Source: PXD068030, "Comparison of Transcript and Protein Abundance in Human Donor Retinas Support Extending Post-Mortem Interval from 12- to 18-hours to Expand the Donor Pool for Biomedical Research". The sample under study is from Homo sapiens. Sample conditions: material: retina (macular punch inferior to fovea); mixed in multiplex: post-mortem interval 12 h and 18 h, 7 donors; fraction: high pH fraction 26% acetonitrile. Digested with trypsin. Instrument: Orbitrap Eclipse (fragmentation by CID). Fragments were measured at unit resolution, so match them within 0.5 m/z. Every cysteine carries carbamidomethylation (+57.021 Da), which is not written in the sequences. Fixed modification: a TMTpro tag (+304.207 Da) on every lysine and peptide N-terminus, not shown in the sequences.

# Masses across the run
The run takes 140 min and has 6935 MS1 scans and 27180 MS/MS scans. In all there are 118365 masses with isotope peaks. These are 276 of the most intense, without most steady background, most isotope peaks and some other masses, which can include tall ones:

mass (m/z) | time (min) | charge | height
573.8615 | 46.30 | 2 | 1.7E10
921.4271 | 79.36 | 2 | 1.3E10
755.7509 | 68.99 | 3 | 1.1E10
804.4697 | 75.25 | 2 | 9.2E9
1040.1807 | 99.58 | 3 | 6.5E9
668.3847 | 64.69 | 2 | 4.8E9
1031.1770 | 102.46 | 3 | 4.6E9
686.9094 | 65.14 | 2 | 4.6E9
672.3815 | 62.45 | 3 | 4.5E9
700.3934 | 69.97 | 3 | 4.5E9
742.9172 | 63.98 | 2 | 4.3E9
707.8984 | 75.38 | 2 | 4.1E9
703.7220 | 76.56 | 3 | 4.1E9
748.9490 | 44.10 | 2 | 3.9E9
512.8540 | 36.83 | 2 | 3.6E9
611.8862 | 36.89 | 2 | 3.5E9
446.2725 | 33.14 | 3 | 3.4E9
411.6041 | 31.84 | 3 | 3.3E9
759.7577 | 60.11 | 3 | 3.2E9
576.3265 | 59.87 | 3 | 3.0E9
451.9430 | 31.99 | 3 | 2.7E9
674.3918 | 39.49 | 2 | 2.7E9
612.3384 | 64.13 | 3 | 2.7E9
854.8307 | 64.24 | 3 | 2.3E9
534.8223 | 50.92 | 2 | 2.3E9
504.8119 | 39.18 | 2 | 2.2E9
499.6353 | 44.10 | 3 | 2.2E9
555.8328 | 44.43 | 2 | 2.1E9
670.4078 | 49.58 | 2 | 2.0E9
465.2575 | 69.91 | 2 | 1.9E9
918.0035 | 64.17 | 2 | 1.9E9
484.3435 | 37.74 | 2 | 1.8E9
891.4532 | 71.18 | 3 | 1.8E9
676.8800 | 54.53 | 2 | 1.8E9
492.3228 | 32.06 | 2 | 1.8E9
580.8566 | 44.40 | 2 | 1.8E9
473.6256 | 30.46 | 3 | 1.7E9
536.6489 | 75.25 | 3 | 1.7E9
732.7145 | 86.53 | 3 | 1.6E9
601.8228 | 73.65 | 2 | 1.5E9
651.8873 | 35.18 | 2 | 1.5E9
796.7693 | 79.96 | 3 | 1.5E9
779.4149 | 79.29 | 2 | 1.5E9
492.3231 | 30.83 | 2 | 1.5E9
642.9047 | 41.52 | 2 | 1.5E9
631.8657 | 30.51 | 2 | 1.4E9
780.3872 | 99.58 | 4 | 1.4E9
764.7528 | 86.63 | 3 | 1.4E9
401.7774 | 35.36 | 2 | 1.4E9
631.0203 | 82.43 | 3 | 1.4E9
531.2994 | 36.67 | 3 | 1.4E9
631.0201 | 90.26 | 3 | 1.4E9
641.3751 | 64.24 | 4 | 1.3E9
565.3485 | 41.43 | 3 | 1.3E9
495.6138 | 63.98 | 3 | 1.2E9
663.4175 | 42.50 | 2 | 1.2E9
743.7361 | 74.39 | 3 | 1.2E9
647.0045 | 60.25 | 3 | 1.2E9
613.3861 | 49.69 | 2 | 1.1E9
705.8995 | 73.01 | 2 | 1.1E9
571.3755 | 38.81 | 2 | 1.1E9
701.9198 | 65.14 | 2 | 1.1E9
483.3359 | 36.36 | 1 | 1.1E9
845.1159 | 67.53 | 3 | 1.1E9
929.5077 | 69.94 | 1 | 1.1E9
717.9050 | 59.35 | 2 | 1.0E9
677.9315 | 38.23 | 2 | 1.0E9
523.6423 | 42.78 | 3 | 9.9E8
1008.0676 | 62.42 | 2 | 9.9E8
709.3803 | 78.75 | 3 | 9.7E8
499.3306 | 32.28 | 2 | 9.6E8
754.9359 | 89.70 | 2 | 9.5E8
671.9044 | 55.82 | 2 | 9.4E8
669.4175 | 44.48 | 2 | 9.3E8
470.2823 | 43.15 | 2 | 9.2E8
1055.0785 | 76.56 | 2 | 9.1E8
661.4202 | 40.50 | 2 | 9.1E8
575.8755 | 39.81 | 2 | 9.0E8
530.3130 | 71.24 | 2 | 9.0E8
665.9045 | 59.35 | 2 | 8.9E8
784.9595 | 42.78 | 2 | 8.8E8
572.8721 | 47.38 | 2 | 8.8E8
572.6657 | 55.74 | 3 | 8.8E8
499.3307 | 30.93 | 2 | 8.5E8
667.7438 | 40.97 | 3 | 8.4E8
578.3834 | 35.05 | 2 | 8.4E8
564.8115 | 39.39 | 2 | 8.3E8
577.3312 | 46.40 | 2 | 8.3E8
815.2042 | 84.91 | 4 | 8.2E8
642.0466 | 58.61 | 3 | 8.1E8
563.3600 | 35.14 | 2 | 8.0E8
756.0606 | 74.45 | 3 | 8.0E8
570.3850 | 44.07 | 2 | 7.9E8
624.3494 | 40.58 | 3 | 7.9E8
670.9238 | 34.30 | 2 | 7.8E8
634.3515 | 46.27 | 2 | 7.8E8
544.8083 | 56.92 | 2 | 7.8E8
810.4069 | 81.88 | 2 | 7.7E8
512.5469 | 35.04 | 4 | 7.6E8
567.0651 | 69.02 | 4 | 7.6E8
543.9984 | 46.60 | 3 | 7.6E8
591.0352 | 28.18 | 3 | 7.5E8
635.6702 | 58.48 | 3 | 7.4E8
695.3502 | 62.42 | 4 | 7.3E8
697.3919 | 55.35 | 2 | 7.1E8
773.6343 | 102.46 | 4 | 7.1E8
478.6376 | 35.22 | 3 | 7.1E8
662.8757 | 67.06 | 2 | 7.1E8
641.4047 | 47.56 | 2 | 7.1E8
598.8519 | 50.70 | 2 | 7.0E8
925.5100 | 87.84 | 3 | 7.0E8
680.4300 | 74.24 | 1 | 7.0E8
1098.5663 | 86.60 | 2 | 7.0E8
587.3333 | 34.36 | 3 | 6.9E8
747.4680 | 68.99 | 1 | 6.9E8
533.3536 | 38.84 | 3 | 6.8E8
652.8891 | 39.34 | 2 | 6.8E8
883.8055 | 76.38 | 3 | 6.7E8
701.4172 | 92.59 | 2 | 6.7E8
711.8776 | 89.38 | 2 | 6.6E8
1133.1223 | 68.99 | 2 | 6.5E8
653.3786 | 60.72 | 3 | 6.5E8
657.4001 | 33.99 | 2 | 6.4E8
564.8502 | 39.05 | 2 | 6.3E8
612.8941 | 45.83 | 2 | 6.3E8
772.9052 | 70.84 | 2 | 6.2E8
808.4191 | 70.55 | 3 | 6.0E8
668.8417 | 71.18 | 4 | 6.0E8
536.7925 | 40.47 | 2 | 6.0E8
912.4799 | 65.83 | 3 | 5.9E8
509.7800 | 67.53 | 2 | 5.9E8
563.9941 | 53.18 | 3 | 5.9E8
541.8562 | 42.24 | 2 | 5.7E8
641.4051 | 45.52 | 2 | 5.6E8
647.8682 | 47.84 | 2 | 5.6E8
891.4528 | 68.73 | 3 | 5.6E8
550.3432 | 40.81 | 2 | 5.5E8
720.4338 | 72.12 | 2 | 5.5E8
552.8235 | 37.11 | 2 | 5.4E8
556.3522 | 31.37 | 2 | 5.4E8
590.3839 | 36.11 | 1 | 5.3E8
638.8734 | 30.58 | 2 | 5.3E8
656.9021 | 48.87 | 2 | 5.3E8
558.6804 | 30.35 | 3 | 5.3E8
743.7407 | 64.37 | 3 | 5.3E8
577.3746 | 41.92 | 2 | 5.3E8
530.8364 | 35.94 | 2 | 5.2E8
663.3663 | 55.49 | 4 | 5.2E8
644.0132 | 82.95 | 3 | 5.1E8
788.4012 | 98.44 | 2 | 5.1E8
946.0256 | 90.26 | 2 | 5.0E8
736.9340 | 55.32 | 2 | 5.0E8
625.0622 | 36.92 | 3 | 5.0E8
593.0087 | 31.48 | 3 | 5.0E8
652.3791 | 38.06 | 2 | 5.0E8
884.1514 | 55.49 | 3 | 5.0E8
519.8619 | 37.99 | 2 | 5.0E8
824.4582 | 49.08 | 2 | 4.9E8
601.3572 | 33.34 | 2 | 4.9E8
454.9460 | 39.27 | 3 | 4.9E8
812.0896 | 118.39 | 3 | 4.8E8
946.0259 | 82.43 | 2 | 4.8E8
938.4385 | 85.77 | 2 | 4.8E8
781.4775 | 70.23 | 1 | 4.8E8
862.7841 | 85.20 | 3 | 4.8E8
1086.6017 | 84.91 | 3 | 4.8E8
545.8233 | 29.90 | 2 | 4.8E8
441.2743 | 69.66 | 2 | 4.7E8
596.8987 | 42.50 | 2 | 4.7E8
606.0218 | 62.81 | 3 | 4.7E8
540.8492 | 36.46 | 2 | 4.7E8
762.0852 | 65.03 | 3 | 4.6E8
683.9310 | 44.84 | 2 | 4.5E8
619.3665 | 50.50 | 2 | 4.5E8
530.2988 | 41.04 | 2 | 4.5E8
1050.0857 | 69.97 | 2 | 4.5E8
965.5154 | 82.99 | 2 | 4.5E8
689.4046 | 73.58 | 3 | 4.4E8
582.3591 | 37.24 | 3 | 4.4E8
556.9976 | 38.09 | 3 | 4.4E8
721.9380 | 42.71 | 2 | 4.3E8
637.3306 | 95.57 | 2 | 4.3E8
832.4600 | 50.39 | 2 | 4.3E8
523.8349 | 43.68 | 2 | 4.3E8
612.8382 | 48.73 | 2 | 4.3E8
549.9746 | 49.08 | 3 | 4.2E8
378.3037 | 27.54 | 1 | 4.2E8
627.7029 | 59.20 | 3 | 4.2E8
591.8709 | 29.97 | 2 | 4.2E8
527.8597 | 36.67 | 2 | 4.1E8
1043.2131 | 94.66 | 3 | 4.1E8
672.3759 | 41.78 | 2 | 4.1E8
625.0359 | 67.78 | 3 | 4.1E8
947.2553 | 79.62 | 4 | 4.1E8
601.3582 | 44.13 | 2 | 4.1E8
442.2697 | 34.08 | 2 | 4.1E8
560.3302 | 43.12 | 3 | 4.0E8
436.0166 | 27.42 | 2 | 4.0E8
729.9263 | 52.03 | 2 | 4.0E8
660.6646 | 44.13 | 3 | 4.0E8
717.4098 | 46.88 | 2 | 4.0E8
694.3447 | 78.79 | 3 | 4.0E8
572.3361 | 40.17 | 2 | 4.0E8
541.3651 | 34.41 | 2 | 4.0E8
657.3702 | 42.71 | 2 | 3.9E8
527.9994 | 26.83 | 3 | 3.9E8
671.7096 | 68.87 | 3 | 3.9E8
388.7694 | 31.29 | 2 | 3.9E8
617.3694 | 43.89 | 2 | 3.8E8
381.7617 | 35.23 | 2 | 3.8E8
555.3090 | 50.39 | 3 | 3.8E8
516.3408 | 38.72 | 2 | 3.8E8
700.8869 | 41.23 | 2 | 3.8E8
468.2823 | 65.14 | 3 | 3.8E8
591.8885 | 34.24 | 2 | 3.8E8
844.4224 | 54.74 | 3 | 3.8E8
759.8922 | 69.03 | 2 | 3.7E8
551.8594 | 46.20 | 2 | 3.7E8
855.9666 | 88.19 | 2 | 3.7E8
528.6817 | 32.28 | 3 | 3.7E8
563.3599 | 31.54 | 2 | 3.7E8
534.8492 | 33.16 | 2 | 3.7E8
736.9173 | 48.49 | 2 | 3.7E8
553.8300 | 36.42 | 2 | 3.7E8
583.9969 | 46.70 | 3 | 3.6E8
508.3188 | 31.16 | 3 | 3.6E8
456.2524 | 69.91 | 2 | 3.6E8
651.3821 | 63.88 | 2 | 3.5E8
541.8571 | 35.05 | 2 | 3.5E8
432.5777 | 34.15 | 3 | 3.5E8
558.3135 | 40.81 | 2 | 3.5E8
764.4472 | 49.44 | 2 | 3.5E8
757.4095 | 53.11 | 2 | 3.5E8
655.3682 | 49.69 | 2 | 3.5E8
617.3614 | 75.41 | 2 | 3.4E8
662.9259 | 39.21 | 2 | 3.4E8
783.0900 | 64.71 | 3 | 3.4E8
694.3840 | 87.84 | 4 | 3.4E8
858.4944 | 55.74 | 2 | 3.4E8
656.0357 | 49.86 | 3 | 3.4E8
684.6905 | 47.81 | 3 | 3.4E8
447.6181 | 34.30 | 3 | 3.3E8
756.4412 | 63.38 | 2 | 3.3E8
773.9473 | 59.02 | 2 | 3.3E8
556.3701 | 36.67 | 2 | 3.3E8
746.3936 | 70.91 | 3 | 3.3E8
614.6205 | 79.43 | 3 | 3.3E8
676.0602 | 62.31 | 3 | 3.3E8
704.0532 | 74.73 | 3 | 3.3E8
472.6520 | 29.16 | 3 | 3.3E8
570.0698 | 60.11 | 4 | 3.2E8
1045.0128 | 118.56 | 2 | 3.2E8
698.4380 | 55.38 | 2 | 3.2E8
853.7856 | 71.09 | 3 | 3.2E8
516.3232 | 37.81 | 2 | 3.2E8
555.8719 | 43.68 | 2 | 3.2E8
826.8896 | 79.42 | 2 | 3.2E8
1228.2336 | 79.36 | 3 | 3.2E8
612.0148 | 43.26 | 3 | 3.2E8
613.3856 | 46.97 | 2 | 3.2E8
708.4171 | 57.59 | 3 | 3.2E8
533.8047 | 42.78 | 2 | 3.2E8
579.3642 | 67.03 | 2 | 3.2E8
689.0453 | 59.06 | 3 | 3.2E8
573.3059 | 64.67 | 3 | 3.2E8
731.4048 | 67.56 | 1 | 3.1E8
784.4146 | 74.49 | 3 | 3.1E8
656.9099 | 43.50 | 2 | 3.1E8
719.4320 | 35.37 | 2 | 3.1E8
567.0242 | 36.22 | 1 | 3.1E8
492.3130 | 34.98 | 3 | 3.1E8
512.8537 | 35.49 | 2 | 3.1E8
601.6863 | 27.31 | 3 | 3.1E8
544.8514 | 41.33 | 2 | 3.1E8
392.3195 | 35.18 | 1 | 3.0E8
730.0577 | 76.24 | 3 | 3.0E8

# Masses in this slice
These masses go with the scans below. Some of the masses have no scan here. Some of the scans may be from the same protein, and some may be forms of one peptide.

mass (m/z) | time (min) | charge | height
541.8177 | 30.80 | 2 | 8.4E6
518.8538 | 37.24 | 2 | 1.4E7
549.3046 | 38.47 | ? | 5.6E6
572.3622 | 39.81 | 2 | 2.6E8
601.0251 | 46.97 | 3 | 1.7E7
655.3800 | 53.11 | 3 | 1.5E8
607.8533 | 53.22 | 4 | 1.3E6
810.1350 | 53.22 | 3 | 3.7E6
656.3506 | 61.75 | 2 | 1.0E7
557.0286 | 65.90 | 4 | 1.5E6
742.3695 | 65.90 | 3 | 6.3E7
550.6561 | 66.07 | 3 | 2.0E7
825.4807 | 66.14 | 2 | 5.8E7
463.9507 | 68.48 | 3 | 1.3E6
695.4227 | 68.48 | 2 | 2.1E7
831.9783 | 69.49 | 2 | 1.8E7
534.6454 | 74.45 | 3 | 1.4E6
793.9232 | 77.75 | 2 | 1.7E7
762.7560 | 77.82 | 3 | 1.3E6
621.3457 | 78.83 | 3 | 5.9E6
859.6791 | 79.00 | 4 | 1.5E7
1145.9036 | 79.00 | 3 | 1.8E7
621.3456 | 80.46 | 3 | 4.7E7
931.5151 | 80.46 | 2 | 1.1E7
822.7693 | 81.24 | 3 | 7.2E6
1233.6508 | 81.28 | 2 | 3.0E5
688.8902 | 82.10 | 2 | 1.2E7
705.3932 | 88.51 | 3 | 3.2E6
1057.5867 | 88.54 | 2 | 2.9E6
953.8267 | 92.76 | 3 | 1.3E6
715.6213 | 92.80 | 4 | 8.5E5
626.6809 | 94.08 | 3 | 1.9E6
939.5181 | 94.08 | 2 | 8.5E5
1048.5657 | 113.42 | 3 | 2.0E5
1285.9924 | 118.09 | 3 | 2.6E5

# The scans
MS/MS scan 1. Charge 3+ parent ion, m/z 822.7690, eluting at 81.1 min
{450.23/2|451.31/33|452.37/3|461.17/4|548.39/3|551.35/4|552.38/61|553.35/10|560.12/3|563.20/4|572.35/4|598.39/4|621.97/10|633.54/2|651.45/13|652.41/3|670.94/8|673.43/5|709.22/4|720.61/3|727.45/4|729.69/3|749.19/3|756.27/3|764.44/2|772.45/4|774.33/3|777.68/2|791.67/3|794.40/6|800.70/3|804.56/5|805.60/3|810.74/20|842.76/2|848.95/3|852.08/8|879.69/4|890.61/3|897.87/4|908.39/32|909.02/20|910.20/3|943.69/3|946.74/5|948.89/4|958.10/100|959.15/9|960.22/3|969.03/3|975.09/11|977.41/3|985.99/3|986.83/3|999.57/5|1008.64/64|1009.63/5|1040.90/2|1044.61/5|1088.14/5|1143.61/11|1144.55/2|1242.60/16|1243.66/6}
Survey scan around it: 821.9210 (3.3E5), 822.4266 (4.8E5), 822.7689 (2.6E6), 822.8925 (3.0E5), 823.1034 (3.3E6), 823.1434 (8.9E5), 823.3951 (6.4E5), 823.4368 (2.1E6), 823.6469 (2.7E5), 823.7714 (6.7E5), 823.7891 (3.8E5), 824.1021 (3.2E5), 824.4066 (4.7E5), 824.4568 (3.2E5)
Labelled peaks:
958.10	b15²⁺
1008.64	y6
552.38	y2
451.31	y1
908.39	b14²⁺
1242.60	b9
651.45	y3
1143.61	b8
621.97	b9²⁺
553.35	y2 isotope
794.40	b12²⁺
1243.66	b9 isotope
1009.63	y6 isotope
1044.61	b7
572.35	b8²⁺
652.41	y3 isotope
452.37	y1 isotope
1144.55	b8 isotope
764.44	y4
Top hit: ASMDFSTVVSEEDLVTK 99%

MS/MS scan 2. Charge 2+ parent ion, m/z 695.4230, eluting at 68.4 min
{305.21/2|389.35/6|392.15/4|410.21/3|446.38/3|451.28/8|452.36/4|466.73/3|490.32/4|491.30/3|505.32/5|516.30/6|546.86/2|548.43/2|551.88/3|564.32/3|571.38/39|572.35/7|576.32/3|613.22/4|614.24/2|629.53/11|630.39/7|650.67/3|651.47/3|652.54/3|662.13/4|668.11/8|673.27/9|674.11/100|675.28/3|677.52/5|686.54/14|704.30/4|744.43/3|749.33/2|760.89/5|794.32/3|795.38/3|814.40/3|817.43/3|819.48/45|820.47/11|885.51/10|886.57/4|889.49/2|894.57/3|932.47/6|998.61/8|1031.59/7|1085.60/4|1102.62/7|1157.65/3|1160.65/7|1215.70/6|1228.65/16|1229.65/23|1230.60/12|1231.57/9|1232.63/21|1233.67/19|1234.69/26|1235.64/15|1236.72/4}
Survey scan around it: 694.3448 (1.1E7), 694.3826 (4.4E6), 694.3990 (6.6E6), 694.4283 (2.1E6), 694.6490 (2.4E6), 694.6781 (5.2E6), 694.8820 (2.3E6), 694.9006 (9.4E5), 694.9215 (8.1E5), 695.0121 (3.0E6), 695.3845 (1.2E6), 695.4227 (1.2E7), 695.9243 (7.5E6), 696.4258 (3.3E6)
Labelled peaks:
819.48	b5
571.38	y5
820.47	b5 isotope
885.51	y8
998.61	y9
1102.62	b8
1031.59	b7
572.35	y5 isotope
1215.70	b9
932.47	b6
505.32	b2
392.15	b1
1085.60	b8-NH3
886.57	y8 isotope
576.32	b3
814.40	y7
548.43	a3
Top hit: SIAQDIVALR 99%

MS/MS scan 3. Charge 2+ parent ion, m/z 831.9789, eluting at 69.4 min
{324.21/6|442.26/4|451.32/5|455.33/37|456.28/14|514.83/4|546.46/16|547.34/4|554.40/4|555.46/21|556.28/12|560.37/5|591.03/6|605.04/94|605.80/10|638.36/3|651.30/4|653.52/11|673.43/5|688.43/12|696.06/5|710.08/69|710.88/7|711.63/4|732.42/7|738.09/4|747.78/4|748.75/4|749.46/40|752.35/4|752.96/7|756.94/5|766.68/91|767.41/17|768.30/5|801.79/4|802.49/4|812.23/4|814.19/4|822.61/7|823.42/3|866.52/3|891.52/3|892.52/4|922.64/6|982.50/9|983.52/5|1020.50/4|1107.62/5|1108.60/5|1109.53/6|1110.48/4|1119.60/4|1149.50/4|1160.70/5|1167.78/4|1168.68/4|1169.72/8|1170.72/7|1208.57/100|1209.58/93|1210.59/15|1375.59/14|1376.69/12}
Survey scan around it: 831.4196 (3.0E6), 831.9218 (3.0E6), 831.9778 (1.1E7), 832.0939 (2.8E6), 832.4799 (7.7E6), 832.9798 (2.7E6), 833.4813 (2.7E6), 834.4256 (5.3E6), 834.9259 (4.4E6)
Labelled peaks:
1208.57	b10
605.04	b10²⁺
1209.58	b10 isotope
766.68	b13²⁺
710.08	b12²⁺ or b4
749.46	b5-H2O
455.33	y4
555.46	b9²⁺
767.41	b5
546.46	b9-H2O²⁺
456.28	y4 isotope
653.52	b3 or b11²⁺
1109.53	b9
1107.62	y12
768.30	b5 isotope
554.40	y5
1020.50	b8-H2O
1110.48	b9 isotope
442.26	b1
Top hit: HNPGGPSSAVPLLL 99%

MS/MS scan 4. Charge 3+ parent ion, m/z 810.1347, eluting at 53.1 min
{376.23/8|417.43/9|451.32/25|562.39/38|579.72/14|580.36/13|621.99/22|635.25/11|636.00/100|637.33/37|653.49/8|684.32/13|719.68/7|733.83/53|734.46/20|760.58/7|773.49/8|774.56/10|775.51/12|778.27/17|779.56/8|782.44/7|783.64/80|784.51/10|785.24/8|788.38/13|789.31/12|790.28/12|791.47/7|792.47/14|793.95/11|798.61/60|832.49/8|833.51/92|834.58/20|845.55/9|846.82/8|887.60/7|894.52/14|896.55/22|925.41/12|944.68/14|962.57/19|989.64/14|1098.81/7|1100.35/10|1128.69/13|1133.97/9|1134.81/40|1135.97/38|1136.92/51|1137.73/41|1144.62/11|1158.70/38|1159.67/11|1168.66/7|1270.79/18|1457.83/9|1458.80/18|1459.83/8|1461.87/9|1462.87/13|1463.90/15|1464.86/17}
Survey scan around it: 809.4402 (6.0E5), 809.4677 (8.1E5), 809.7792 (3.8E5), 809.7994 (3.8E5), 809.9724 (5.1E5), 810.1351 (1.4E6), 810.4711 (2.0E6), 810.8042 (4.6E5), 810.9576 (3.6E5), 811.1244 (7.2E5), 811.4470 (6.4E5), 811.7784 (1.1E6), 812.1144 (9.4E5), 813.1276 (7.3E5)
Labelled peaks:
636.00	b5²⁺
833.51	y5
798.61	b8²⁺
733.83	b7²⁺
1158.70	y8
562.39	b4²⁺ or y2-H2O
637.33	y3
451.32	y1
896.55	b10²⁺
834.58	y5 isotope
962.57	y6
1270.79	b5
989.64	b12²⁺
579.72	y8²⁺
684.32	b6²⁺
580.36	y2
925.41	b11²⁺
1159.67	y8 isotope
417.43	y5²⁺
846.82	y12²⁺ or b9²⁺
653.49	y9²⁺
887.60	b10-H2O²⁺
Top hit: KEQEFPVEPVGEK 99%

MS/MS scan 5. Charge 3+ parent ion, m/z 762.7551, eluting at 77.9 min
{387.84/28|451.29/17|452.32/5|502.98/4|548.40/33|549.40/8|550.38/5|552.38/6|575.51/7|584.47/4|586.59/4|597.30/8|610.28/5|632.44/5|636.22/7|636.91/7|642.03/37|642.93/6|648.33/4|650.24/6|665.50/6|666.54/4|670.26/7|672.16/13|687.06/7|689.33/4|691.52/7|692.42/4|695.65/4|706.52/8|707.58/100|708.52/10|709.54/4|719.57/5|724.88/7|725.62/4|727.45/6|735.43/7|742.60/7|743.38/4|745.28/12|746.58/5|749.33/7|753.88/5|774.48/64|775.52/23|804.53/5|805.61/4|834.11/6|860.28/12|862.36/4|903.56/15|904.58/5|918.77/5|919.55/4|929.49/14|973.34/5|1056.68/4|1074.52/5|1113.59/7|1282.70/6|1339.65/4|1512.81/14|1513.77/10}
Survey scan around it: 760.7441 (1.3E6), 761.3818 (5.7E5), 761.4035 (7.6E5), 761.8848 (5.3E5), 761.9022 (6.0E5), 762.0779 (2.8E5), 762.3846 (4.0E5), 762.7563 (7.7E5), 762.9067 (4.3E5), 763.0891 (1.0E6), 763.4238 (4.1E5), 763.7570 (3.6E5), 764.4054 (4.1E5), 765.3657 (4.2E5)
Labelled peaks:
707.58	b10²⁺
774.48	y4
642.03	y8²⁺ or b9²⁺
548.40	y2
387.84	y4²⁺
775.52	y4 isotope
451.29	y1
903.56	b6
1512.81	b11
1513.77	b11 isotope
549.40	y2 isotope
691.52	b4
804.53	b5
452.32	y1 isotope
904.58	b6 isotope
584.47	b8²⁺
Top hit: GIN[Deamidated]TLVTYDMVPEPK 95%

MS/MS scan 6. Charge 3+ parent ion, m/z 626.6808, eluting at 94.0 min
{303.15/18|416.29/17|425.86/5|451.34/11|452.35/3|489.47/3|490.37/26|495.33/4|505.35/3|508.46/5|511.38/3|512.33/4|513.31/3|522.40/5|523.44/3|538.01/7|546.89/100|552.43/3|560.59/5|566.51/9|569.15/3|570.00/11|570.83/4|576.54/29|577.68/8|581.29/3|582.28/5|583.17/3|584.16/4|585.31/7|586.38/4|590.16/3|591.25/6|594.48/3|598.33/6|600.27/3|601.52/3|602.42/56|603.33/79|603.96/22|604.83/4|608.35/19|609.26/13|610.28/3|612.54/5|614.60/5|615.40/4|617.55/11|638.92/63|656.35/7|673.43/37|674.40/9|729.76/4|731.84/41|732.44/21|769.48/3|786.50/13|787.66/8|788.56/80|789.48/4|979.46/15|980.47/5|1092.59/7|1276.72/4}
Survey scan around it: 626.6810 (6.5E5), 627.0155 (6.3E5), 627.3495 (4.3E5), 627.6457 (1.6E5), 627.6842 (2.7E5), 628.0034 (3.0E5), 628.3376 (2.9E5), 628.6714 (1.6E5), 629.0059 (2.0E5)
Labelled peaks:
546.89	b7²⁺
788.56	b11²⁺
603.33	b8²⁺
638.92	b9²⁺
602.42	y4
731.84	b10²⁺
673.43	y5
490.37	b6²⁺
303.15	y2
416.29	y3
979.46	b6
786.50	y6
674.40	y5 isotope
787.66	y6 isotope
585.31	y4-NH3
1092.59	b7
656.35	y5-NH3
980.47	b6 isotope
1276.72	b9
586.38	y4-NH3 isotope
769.48	y6-NH3
505.35	b2
Top hit: SLSEEELLAWLQR 99%

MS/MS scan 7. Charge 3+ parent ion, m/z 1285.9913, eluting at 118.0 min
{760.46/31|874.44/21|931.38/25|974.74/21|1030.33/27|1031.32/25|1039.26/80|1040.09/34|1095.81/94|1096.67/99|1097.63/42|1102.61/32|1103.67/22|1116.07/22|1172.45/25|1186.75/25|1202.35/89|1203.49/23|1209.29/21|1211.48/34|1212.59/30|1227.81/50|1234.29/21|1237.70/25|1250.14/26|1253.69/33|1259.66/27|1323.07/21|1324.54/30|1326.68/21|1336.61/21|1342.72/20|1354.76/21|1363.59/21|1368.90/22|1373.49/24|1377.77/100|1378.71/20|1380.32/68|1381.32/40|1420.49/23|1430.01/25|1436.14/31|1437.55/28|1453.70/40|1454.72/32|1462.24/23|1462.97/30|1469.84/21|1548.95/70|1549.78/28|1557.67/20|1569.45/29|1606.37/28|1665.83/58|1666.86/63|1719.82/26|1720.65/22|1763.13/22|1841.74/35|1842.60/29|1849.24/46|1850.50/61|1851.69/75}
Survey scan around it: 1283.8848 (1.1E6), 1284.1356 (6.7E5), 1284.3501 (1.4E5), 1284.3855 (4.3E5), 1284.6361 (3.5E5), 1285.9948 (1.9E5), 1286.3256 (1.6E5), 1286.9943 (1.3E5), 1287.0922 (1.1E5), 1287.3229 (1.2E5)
Labelled peaks:
1377.77	y23²⁺
1202.35	b18²⁺
1548.95	y26²⁺
1666.86	y14 isotope
1665.83	y14
1453.70	y12
1841.74	b29²⁺
1211.48	y10
1454.72	y12 isotope
1102.61	b7
760.46	b4
1324.54	y11
1212.59	y10 isotope
1437.55	b22²⁺
1719.82	y29²⁺
1103.67	b7 isotope
1368.90	y23-H2O²⁺
1323.07	b20²⁺
Top hit: ILNDVQDRFEVN[Deamidated]ISELPDEIDISSYIEQTR 45%; alternatively ILNDVQDRFEVNISELPDEIDISSYIEQTR selected as M+1 25%

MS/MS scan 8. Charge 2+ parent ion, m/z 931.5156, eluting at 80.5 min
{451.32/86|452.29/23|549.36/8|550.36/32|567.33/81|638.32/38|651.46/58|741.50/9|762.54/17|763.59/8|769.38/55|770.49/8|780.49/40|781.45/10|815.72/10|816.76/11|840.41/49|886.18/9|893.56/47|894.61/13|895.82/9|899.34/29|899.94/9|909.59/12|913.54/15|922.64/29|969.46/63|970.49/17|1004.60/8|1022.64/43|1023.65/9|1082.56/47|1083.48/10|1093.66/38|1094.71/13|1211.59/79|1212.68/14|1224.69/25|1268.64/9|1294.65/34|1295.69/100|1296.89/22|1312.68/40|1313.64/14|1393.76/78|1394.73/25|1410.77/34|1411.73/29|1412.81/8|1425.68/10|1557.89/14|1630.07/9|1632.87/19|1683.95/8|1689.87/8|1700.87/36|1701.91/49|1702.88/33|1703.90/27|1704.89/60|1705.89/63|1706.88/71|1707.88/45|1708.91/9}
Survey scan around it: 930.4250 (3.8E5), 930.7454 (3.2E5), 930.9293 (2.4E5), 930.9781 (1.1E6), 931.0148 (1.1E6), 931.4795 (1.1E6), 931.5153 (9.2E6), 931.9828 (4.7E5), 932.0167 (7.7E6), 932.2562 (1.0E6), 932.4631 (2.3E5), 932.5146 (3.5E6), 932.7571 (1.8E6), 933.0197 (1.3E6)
Labelled peaks:
1295.69	y9
451.32	y1
567.33	b2
1211.59	b8
1393.76	b10-H2O or y10-NH3
969.46	b6
651.46	y3
769.38	b4
840.41	b5
893.56	y5
1082.56	b7
1022.64	y6
780.49	y4
1312.68	b9
1093.66	y7
638.32	b3
1410.77	y10
1294.65	b9-H2O
550.36	y2
1411.73	b10
922.64	p-H2O²⁺
1224.69	y8
452.29	b1
1296.89	y9 isotope
762.54	y4-H2O
970.49	b6 isotope
1313.64	b9 isotope
1212.68	b8 isotope
894.61	y5 isotope
1094.71	y7 isotope
1083.48	b7 isotope
781.45	y4 isotope
1023.65	y6 isotope
741.50	a4
770.49	b4 isotope
1004.60	y6-H2O
763.59	y4-H2O isotope
1412.81	b10 isotope
549.36	b2-H2O
Top hit: FDAMAELETVK 99%

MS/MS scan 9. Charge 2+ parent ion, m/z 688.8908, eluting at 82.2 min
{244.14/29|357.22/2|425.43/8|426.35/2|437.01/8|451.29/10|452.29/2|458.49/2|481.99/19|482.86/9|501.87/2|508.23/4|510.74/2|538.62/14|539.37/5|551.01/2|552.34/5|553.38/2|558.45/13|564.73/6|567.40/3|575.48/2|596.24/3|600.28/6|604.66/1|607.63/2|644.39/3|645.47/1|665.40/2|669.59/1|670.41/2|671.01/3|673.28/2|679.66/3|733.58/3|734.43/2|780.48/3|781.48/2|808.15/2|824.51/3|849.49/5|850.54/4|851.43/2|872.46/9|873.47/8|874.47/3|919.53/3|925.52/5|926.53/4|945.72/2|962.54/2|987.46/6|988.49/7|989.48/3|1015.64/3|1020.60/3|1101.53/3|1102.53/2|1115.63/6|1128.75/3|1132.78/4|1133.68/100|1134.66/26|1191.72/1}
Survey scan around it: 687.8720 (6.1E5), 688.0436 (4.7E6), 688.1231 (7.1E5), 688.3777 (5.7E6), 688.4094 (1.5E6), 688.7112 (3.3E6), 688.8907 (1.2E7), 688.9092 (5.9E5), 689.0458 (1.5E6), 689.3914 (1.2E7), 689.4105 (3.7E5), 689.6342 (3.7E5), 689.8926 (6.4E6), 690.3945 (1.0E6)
Labelled peaks:
1133.68	b7
244.14	y2
1134.66	b7 isotope
872.46	y7
1115.63	b7-H2O
733.58	b4
919.53	b5
1020.60	b6
644.39	y5
734.43	b4 isotope
645.47	y5 isotope
Top hit: VTEVWTLPQ 98%

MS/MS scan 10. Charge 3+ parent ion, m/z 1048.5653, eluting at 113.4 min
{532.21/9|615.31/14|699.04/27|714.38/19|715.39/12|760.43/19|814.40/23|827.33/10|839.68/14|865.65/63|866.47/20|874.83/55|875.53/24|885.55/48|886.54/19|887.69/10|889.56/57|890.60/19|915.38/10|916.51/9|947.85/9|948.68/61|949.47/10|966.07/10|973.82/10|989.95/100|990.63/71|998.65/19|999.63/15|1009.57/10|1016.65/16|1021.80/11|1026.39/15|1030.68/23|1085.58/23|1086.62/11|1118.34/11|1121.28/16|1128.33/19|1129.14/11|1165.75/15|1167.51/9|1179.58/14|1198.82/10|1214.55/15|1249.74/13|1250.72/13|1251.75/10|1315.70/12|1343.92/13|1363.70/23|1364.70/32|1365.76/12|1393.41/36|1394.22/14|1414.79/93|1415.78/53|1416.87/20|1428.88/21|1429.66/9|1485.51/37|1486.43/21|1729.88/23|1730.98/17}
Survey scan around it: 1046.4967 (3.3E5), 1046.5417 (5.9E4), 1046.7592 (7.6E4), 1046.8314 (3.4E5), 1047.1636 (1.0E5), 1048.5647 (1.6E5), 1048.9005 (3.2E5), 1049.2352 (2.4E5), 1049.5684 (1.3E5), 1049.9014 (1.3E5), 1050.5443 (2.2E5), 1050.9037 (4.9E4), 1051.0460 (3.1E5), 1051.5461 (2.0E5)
Relative to scan 2, this peptide measures about 1753.84 Da heavier. Recurring here: scan 2's y7, y8 and y9.
Labelled peaks:
1414.79	b11
865.65	y16²⁺
889.56	b6
1415.78	b11 isotope
885.55	y8
1485.51	b26²⁺
1393.41	b24²⁺
814.40	y7
1729.88	y16
1085.58	y10
1428.88	b25²⁺
890.60	b6 isotope
998.65	y9
760.43	b5
886.54	y8 isotope
1128.33	y21²⁺
1730.98	y16 isotope
1121.28	b19-H2O²⁺
1214.55	b9
999.63	y9 isotope
1165.75	b20²⁺
1343.92	b23²⁺
1315.70	b10
1086.62	y10 isotope
973.82	b16²⁺
1198.82	y11
915.38	y17²⁺
Top hit: DLAGVEPDITVPM[Oxidation]SEALSIAQDIVALR 75%; alternatively DLAGVEPDITVP[Oxidation]MSEALSIAQDIVALR 10%
Too few site-determining ions to place the modification firmly.

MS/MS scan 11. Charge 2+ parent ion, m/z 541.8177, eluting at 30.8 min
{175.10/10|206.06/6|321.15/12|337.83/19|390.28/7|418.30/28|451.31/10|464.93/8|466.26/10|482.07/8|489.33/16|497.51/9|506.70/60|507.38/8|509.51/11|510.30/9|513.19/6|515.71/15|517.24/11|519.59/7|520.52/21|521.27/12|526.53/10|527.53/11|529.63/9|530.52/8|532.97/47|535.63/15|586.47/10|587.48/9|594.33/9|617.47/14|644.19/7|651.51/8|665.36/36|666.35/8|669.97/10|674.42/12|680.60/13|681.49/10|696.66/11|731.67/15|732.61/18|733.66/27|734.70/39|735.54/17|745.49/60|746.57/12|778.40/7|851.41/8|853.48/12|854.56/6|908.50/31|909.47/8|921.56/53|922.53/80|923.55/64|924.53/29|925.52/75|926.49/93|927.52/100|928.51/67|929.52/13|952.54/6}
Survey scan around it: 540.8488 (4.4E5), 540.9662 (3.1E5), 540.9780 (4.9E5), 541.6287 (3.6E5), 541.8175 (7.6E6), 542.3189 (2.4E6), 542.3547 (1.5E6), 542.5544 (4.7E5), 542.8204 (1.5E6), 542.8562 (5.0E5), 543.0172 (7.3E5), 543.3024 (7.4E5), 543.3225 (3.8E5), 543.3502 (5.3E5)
Labelled peaks:
745.49	b5
532.97	p-H2O²⁺
665.36	y6
908.50	b6
418.30	b1
489.33	b2
617.47	b3
674.42	b4
746.57	b5 isotope
321.15	y2-NH3
466.26	y4
175.10	y1
594.33	y5
666.35	y6 isotope
909.47	b6 isotope
390.28	a1
Top hit: LAQGAYR 95%

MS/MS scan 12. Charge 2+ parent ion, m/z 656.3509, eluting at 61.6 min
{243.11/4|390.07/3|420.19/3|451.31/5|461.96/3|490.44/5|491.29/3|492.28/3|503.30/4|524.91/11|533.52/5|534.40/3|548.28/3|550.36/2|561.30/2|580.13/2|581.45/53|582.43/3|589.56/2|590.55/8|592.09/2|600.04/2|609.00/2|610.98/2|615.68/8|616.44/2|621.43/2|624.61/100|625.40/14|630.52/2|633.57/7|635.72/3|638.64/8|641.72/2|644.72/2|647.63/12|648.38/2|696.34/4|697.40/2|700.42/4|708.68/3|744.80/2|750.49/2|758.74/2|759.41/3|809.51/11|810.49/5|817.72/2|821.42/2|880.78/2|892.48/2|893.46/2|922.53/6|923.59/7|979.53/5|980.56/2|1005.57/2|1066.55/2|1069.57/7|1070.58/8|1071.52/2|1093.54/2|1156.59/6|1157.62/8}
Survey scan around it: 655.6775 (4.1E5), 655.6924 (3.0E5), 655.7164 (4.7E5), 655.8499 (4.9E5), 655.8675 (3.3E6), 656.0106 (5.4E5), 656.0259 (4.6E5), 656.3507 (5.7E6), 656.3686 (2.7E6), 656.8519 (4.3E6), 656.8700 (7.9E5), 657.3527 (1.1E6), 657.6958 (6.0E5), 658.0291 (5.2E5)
Labelled peaks:
647.63	p-H2O²⁺
809.51	b4
1069.57	b6
922.53	b5
1156.59	b7
810.49	b4 isotope
696.34	b3
503.30	y4
243.11	y2
420.19	b1
390.07	y3
697.40	b3 isotope
Top hit: DLYILM[Oxidation]SH 90%

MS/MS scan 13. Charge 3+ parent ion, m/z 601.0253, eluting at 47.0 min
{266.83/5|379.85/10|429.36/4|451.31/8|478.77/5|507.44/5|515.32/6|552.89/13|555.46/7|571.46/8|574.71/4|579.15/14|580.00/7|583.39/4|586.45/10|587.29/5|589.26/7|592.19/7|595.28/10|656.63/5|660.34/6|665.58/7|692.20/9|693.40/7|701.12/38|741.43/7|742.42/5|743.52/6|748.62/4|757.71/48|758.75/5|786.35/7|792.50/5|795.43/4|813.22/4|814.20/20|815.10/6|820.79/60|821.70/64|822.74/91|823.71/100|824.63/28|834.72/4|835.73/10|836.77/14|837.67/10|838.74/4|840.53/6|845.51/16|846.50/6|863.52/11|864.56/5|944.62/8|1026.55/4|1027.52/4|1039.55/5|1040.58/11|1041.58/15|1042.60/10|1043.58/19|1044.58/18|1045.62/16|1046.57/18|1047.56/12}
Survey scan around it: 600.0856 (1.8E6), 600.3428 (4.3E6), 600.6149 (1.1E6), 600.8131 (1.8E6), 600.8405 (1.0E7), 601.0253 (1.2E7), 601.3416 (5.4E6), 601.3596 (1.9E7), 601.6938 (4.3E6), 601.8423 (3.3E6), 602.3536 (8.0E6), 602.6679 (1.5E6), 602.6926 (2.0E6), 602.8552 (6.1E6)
Labelled peaks:
757.71	b12²⁺
701.12	b11²⁺
814.20	b13²⁺
1043.58	y10
845.51	y8
379.85	b4²⁺
595.28	p-H2O³⁺
571.46	b8²⁺
944.62	y9
741.43	b4-NH3
665.58	b10²⁺
660.34	y6
840.53	b5-NH3
515.32	b2-NH3
846.50	y8 isotope
507.44	b7²⁺
Top hit: ARPEVVGQTSALLR 99%

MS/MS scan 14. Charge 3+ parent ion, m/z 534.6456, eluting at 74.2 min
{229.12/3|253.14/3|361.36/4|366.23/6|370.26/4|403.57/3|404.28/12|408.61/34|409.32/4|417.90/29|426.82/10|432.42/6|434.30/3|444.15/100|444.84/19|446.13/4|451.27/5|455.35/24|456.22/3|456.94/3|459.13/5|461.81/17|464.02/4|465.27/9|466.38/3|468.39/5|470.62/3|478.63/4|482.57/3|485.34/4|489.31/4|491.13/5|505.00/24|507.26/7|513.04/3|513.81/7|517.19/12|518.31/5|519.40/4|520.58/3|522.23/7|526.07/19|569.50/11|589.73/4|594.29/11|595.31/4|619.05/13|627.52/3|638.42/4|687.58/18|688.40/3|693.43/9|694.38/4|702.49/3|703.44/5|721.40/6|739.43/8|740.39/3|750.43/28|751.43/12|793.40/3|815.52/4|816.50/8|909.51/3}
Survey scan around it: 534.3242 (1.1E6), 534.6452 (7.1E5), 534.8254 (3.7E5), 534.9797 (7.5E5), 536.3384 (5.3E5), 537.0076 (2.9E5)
Labelled peaks:
750.43	y7
505.00	b7²⁺
455.35	b6²⁺
687.58	b10²⁺
619.05	b9²⁺
751.43	y7 isotope
594.29	y5
569.50	b8²⁺
426.82	b5²⁺
693.43	y6
465.27	y4
739.43	b4
432.42	y8²⁺
366.23	y3
721.40	b4-H2O
468.39	b1
595.31	y5 isotope
638.42	b3
694.38	y6 isotope
909.51	b6
229.12	y2
466.38	y4 isotope
740.39	b4 isotope
Top hit: YVATLGVEVHPL 99%

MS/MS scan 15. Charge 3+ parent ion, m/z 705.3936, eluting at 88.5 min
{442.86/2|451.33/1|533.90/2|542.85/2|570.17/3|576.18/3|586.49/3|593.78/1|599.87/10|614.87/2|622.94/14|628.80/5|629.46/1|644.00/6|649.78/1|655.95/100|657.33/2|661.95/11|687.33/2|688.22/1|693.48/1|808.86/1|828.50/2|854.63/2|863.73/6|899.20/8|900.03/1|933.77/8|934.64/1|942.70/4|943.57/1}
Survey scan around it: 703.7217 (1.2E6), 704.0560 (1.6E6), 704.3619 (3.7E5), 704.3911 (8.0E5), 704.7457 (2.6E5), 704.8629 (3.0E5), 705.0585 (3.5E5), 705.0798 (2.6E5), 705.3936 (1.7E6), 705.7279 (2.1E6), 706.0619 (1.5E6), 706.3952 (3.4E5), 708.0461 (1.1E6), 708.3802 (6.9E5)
Labelled peaks:
899.20	b14²⁺
644.00	b9²⁺
863.73	b13²⁺
942.70	b15²⁺
586.49	b8²⁺
Top hit: SHEILSISDPQTLASVL 90%

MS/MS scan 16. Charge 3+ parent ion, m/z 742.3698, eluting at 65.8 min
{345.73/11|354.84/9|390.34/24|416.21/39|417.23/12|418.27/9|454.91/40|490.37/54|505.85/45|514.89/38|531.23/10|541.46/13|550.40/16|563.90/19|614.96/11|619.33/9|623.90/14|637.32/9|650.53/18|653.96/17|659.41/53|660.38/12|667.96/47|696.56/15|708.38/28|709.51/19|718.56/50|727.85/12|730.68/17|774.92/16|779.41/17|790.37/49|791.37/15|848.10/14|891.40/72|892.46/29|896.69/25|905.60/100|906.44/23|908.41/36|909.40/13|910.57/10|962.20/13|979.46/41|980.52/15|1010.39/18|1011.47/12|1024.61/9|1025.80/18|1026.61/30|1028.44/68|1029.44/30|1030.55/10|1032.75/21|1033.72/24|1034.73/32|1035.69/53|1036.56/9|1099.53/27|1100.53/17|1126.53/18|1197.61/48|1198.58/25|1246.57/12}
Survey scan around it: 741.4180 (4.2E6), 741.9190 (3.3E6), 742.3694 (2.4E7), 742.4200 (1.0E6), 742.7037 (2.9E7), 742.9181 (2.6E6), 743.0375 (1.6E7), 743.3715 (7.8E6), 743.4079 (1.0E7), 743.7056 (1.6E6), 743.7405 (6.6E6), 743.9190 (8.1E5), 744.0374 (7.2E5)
Labelled peaks:
905.60	b15²⁺
891.40	y7
1028.44	y8
659.41	y5 or y11²⁺
718.56	b12²⁺
790.37	y6
1197.61	b10
667.96	b11²⁺
979.46	b8
416.21	y3
514.89	y8²⁺
908.41	b7
1029.44	y8 isotope
892.46	y7 isotope
708.38	b5
1099.53	y9
1198.58	b10 isotope
563.90	b9²⁺
1126.53	b9
779.41	b6
1100.53	y9 isotope
550.40	y9²⁺ or b3
774.92	b13-H2O²⁺
980.52	b8 isotope
791.37	y6 isotope
848.10	b14²⁺
623.90	y10²⁺
962.20	b16²⁺
909.40	b7 isotope
1246.57	y10
417.23	y3 isotope
614.96	y10-H2O²⁺
531.23	y4
619.33	b4-H2O
637.32	b4
Top hit: TSGSAAEAFAHTMQDLQR 99%

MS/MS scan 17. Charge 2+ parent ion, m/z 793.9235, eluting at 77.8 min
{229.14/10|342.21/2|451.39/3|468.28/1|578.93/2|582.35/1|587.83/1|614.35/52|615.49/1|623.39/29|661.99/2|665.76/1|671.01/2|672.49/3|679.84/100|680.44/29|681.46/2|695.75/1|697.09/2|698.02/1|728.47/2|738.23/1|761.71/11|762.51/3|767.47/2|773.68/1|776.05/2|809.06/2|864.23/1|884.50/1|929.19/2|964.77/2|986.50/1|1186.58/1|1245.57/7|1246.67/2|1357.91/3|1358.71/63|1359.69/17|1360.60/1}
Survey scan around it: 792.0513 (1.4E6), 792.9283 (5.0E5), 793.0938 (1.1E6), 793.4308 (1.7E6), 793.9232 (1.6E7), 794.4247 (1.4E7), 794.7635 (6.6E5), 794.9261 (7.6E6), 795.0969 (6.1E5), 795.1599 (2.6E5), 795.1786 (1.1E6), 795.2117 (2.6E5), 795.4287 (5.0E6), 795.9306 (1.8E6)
Labelled peaks:
1358.71	b10
1359.69	b10 isotope
229.14	y2
1245.57	b9
342.21	y3
1246.67	b9 isotope
986.50	b6
468.28	b1
582.35	b2
Top hit: YNPGSYSTAIPL 99%

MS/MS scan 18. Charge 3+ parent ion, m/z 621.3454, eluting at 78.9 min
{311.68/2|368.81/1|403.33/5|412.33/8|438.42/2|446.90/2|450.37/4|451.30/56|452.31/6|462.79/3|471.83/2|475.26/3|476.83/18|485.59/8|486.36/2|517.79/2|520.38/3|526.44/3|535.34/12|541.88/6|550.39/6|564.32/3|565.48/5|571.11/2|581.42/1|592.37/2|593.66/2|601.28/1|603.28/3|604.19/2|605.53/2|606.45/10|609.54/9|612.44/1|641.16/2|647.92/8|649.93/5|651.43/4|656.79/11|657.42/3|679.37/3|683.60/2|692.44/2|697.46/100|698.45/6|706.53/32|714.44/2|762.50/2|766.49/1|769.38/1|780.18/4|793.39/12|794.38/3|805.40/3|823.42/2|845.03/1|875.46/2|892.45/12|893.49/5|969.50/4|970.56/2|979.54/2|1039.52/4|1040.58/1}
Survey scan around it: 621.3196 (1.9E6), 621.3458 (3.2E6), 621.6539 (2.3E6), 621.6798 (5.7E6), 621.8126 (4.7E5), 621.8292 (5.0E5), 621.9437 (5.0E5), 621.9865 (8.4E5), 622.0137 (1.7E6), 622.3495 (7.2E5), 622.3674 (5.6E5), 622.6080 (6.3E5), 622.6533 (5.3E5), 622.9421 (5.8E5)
The same neutral mass as scan 8, at another charge, but 2 min earlier. Recurring here: scan 8's b6, y1, y2 and y3.
Labelled peaks:
697.46	b10-H2O²⁺
451.30	y1
706.53	b10²⁺
656.79	b9²⁺
606.45	b8²⁺
647.92	b9-H2O²⁺
485.59	b6²⁺
550.39	y2
541.88	b7²⁺
969.50	b6
651.43	y3
762.50	y4-H2O
970.56	b6 isotope
Top hit: FDAMAELETVK 99%

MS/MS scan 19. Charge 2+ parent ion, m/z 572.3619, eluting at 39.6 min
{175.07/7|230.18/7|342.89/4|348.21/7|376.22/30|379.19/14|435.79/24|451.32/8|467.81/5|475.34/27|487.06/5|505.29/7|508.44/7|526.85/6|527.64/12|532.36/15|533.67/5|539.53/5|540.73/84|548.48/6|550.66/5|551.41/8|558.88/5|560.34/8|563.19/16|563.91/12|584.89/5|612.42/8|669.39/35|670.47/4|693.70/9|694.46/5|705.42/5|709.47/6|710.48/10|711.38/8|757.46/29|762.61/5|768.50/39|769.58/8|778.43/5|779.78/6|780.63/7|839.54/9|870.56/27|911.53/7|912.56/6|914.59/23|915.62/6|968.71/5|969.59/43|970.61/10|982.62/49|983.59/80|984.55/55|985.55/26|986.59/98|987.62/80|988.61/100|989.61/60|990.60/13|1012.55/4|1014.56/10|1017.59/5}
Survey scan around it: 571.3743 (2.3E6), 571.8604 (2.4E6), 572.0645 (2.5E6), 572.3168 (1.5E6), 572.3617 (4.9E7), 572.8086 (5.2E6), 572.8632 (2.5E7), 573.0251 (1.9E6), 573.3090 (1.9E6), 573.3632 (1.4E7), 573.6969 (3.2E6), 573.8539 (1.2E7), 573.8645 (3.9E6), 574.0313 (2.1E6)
Labelled peaks:
969.59	b7
768.50	y7
669.39	y6
376.22	b1
757.46	b5
870.56	b6
475.34	b2
563.19	p-H2O²⁺
532.36	b3
970.61	b7 isotope
612.42	y5
769.58	y7 isotope
348.21	a1
175.07	y1
670.47	y6 isotope
Top hit: AVGPQLVR 99%

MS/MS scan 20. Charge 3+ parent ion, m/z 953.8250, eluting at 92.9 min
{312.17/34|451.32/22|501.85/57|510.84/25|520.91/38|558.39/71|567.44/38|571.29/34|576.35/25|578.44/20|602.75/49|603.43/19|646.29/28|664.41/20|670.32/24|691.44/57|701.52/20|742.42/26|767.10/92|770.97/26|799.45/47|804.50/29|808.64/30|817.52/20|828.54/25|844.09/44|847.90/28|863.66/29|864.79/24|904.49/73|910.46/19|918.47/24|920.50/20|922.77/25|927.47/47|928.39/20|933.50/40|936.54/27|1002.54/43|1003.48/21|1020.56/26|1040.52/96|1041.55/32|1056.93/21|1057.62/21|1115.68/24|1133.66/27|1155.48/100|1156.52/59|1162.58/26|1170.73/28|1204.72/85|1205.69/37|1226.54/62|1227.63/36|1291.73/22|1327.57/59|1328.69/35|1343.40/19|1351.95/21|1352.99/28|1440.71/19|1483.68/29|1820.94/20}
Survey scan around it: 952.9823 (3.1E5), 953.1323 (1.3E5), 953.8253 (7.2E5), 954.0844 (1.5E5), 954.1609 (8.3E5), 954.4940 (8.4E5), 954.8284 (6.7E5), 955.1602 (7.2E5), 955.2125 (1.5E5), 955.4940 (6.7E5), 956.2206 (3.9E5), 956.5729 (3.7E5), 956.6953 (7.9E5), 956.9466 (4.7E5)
Labelled peaks:
1155.48	y10
1040.52	y9
767.10	b12²⁺
1204.72	b9
558.39	b3-H2O
1226.54	y11
1156.52	y10 isotope
1327.57	y12
691.44	b4
799.45	y7
927.47	y8
844.09	b14-H2O²⁺
1002.54	b7-H2O
933.50	b6
520.91	y9²⁺
567.44	b8²⁺
1205.69	b9 isotope
1328.69	y12 isotope
312.17	y2
571.29	y5
1041.55	y9 isotope
808.64	b13-H2O²⁺
804.50	b5
1133.66	b8
1020.56	b7
828.54	y15²⁺
510.84	b7²⁺
576.35	b3
670.32	y6
1115.68	b8-H2O
1291.73	b10
1003.48	b7-H2O isotope
928.39	y8 isotope
817.52	b13²⁺
578.44	y10²⁺
920.50	y17²⁺
664.41	y12²⁺
1440.71	y13
1343.40	b23²⁺
910.46	b15²⁺ or y8-NH3
Top hit: TAVDLESLASQLTADLQEVSGDHR 99%

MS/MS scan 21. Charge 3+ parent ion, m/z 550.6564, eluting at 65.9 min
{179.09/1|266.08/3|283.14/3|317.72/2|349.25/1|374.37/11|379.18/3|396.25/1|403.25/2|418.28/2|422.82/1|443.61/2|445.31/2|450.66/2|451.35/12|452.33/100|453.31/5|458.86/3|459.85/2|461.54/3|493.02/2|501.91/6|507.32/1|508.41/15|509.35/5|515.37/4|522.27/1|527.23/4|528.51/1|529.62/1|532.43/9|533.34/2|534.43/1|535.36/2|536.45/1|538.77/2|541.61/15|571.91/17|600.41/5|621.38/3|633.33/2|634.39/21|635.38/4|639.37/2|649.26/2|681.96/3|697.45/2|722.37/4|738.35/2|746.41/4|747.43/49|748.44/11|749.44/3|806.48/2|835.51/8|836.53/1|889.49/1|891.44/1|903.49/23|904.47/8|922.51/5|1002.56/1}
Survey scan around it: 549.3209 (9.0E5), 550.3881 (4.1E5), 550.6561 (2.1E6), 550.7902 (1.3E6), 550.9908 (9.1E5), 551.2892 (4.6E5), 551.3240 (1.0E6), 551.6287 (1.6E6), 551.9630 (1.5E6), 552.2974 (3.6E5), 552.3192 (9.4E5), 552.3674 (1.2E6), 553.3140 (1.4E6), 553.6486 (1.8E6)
Labelled peaks:
452.33	y8²⁺
747.43	b4
903.49	y8
634.39	b3
571.91	b8²⁺
508.41	y4
451.35	y3 or b6²⁺
374.37	b4²⁺
748.44	b4 isotope
904.47	y8 isotope
600.41	b9²⁺
509.35	y4 isotope
515.37	b7²⁺
635.38	b3 isotope
621.38	y5
681.96	b10²⁺
535.36	b2
806.48	y7
Top hit: TEVLPGQLGYLR 99%

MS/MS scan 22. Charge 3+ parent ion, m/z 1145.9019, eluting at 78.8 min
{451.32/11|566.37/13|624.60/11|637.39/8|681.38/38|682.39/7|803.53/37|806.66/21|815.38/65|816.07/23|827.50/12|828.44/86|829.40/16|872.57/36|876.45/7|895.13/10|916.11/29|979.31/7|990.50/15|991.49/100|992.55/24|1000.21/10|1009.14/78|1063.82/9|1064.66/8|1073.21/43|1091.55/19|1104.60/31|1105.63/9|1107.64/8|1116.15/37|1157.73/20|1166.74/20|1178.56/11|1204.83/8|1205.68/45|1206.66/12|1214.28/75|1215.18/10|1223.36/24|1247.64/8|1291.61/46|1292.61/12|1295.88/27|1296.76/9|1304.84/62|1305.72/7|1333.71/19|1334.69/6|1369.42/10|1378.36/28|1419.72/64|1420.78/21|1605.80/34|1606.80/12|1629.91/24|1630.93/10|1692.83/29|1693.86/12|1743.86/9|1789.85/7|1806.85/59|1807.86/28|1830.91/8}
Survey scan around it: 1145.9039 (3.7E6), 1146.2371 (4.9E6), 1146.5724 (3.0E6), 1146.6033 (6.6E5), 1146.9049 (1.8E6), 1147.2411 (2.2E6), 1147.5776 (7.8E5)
Labelled peaks:
991.49	y5
828.44	y4
1009.14	y14²⁺
1214.28	b19-H2O²⁺
815.38	y11²⁺
1419.72	b10
1304.84	b20²⁺
1806.85	b13
1291.61	b9
1205.68	y7
1073.21	y15²⁺
681.38	y3
803.53	b11²⁺
1116.15	b17²⁺
872.57	y12²⁺
1605.80	b11
1104.60	y6
916.11	y13²⁺
1692.83	b12
1378.36	b21²⁺
1807.86	b13 isotope
1295.88	b20-H2O²⁺
1223.36	b19²⁺
992.55	y5 isotope
1629.91	y11
1420.78	b10 isotope
1166.74	b18²⁺
1157.73	b18-H2O²⁺
1333.71	y8
1091.55	b7
829.40	y4 isotope
990.50	b6
566.37	y2
1206.66	y7 isotope
1292.61	b9 isotope
1693.86	b12 isotope
1606.80	b11 isotope
1178.56	b8
451.32	y1
1000.21	y14-H2O²⁺
1369.42	b21-H2O²⁺
1630.93	y11 isotope
895.13	b13-H2O²⁺
1743.86	y12
1105.63	y6 isotope
1830.91	y13
682.39	y3 isotope
876.45	b5
1789.85	b13-NH3
1334.69	y8 isotope
Top hit: VDQNDNTSLQWSNPAQQTLYFDDK 99%

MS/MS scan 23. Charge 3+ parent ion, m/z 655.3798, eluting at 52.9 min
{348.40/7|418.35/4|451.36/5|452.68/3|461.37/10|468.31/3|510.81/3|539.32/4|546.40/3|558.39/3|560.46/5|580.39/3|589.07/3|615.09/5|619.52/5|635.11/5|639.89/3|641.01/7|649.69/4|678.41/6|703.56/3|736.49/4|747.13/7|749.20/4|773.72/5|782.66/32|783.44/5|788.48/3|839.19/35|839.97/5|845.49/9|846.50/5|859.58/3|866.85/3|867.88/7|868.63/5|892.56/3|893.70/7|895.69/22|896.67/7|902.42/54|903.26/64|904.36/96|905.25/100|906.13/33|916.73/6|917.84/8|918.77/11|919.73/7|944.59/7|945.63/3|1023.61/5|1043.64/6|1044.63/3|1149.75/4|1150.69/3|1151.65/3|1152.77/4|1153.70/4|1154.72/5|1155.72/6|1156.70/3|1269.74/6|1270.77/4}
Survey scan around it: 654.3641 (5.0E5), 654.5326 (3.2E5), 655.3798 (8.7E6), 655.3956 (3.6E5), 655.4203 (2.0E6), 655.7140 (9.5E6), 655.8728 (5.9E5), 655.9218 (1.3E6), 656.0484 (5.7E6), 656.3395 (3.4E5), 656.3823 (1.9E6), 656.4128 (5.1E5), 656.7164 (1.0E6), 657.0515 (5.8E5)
Compared with scan 13, this peptide measures about 163.06 Da heavier. The peaks in common include that scan's y8, y9 and y10. Shifted by that mass, divided by the ion's charge: scan 13's b4²⁺ to 461.37 (b5²⁺ here), b7²⁺ to 589.07 (b8²⁺ here), b10²⁺ to 747.13 (b11²⁺ here), b11²⁺ to 782.66 (b12²⁺ here), b12²⁺ to 839.19 (b13²⁺ here).
Labelled peaks:
839.19	b13²⁺
782.66	b12²⁺
895.69	b14²⁺
461.37	b5²⁺
845.49	y8
944.59	y9
747.13	b11²⁺
1043.64	y10
678.41	b3-NH3
1269.74	y12
846.50	y8 isotope
560.46	b7²⁺
1270.77	y12 isotope
539.32	b2
589.07	b8²⁺
468.31	b1
788.48	y7
703.56	b10²⁺
1044.63	y10 isotope
945.63	y9 isotope
Top hit: YARPEVVGQTSALLR 99%

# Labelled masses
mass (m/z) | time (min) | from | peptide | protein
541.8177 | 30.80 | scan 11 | LAQGAYR | RBP3
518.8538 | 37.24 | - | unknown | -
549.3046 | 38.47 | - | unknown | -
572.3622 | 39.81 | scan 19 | AVGPQLVR | RBP3
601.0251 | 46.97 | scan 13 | ARPEVVGQTSALLR | RBP3
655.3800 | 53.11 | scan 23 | YARPEVVGQTSALLR | RBP3
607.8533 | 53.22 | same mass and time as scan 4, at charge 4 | KEQEFPVEPVGEK | ROCK2
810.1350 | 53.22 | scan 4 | KEQEFPVEPVGEK | ROCK2
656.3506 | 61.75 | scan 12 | DLYILM[Oxidation]SH | RBP3
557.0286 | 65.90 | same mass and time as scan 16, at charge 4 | TSGSAAEAFAHTMQDLQR | RBP3
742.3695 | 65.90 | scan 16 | TSGSAAEAFAHTMQDLQR | RBP3
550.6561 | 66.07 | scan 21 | TEVLPGQLGYLR | RBP3
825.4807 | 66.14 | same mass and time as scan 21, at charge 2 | TEVLPGQLGYLR | RBP3
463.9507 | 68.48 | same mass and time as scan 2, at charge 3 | SIAQDIVALR | RBP3
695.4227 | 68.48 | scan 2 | SIAQDIVALR | RBP3
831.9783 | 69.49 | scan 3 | HNPGGPSSAVPLLL | RBP3
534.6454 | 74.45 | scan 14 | YVATLGVEVHPL | RAN
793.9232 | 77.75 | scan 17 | YNPGSYSTAIPL | RBP3
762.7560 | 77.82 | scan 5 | GIN[Deamidated]TLVTYDMVPEPK | COX5A
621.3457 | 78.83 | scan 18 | FDAMAELETVK | RBP3
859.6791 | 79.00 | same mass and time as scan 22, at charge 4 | VDQNDNTSLQWSNPAQQTLYFDDK | CADM2
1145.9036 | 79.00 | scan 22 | VDQNDNTSLQWSNPAQQTLYFDDK | CADM2
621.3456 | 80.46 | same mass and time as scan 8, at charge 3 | FDAMAELETVK | RBP3
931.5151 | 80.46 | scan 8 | FDAMAELETVK | RBP3
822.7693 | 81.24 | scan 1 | ASMDFSTVVSEEDLVTK | RBP3
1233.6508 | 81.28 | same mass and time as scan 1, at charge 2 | ASMDFSTVVSEEDLVTK | RBP3
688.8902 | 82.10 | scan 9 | VTEVWTLPQ | RBP3
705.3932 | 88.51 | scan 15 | SHEILSISDPQTLASVL | RBP3
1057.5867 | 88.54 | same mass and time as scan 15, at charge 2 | SHEILSISDPQTLASVL | RBP3
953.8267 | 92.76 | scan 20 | TAVDLESLASQLTADLQEVSGDHR | RBP3
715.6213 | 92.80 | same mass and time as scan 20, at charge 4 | TAVDLESLASQLTADLQEVSGDHR | RBP3
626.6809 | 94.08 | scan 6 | SLSEEELLAWLQR | RBP3
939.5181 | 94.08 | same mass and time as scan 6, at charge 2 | SLSEEELLAWLQR | RBP3
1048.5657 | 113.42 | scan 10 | DLAGVEPDITVPM[Oxidation]SEALSIAQDIVALR (site uncertain) | RBP3
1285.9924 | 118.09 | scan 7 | ILNDVQDRFEVN[Deamidated]ISELPDEIDISSYIEQTR (only a guess) | DDX39B, if the peptide is right

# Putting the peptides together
- Scans 1, 2, 3, 6, 8, 9, 10, 11, 12, 13, 15, 16, 17, 18, 19, 20, 21 and 23: 17 peptides of Retinol-binding protein 3 (RBP3, P10745). These scans cover residues 58-74, 107-119, 355-371, 480-493, 651-665, 668-698, 736-766, 784-795, 820-828, 839-864 and 908-934 of its 1247 residues.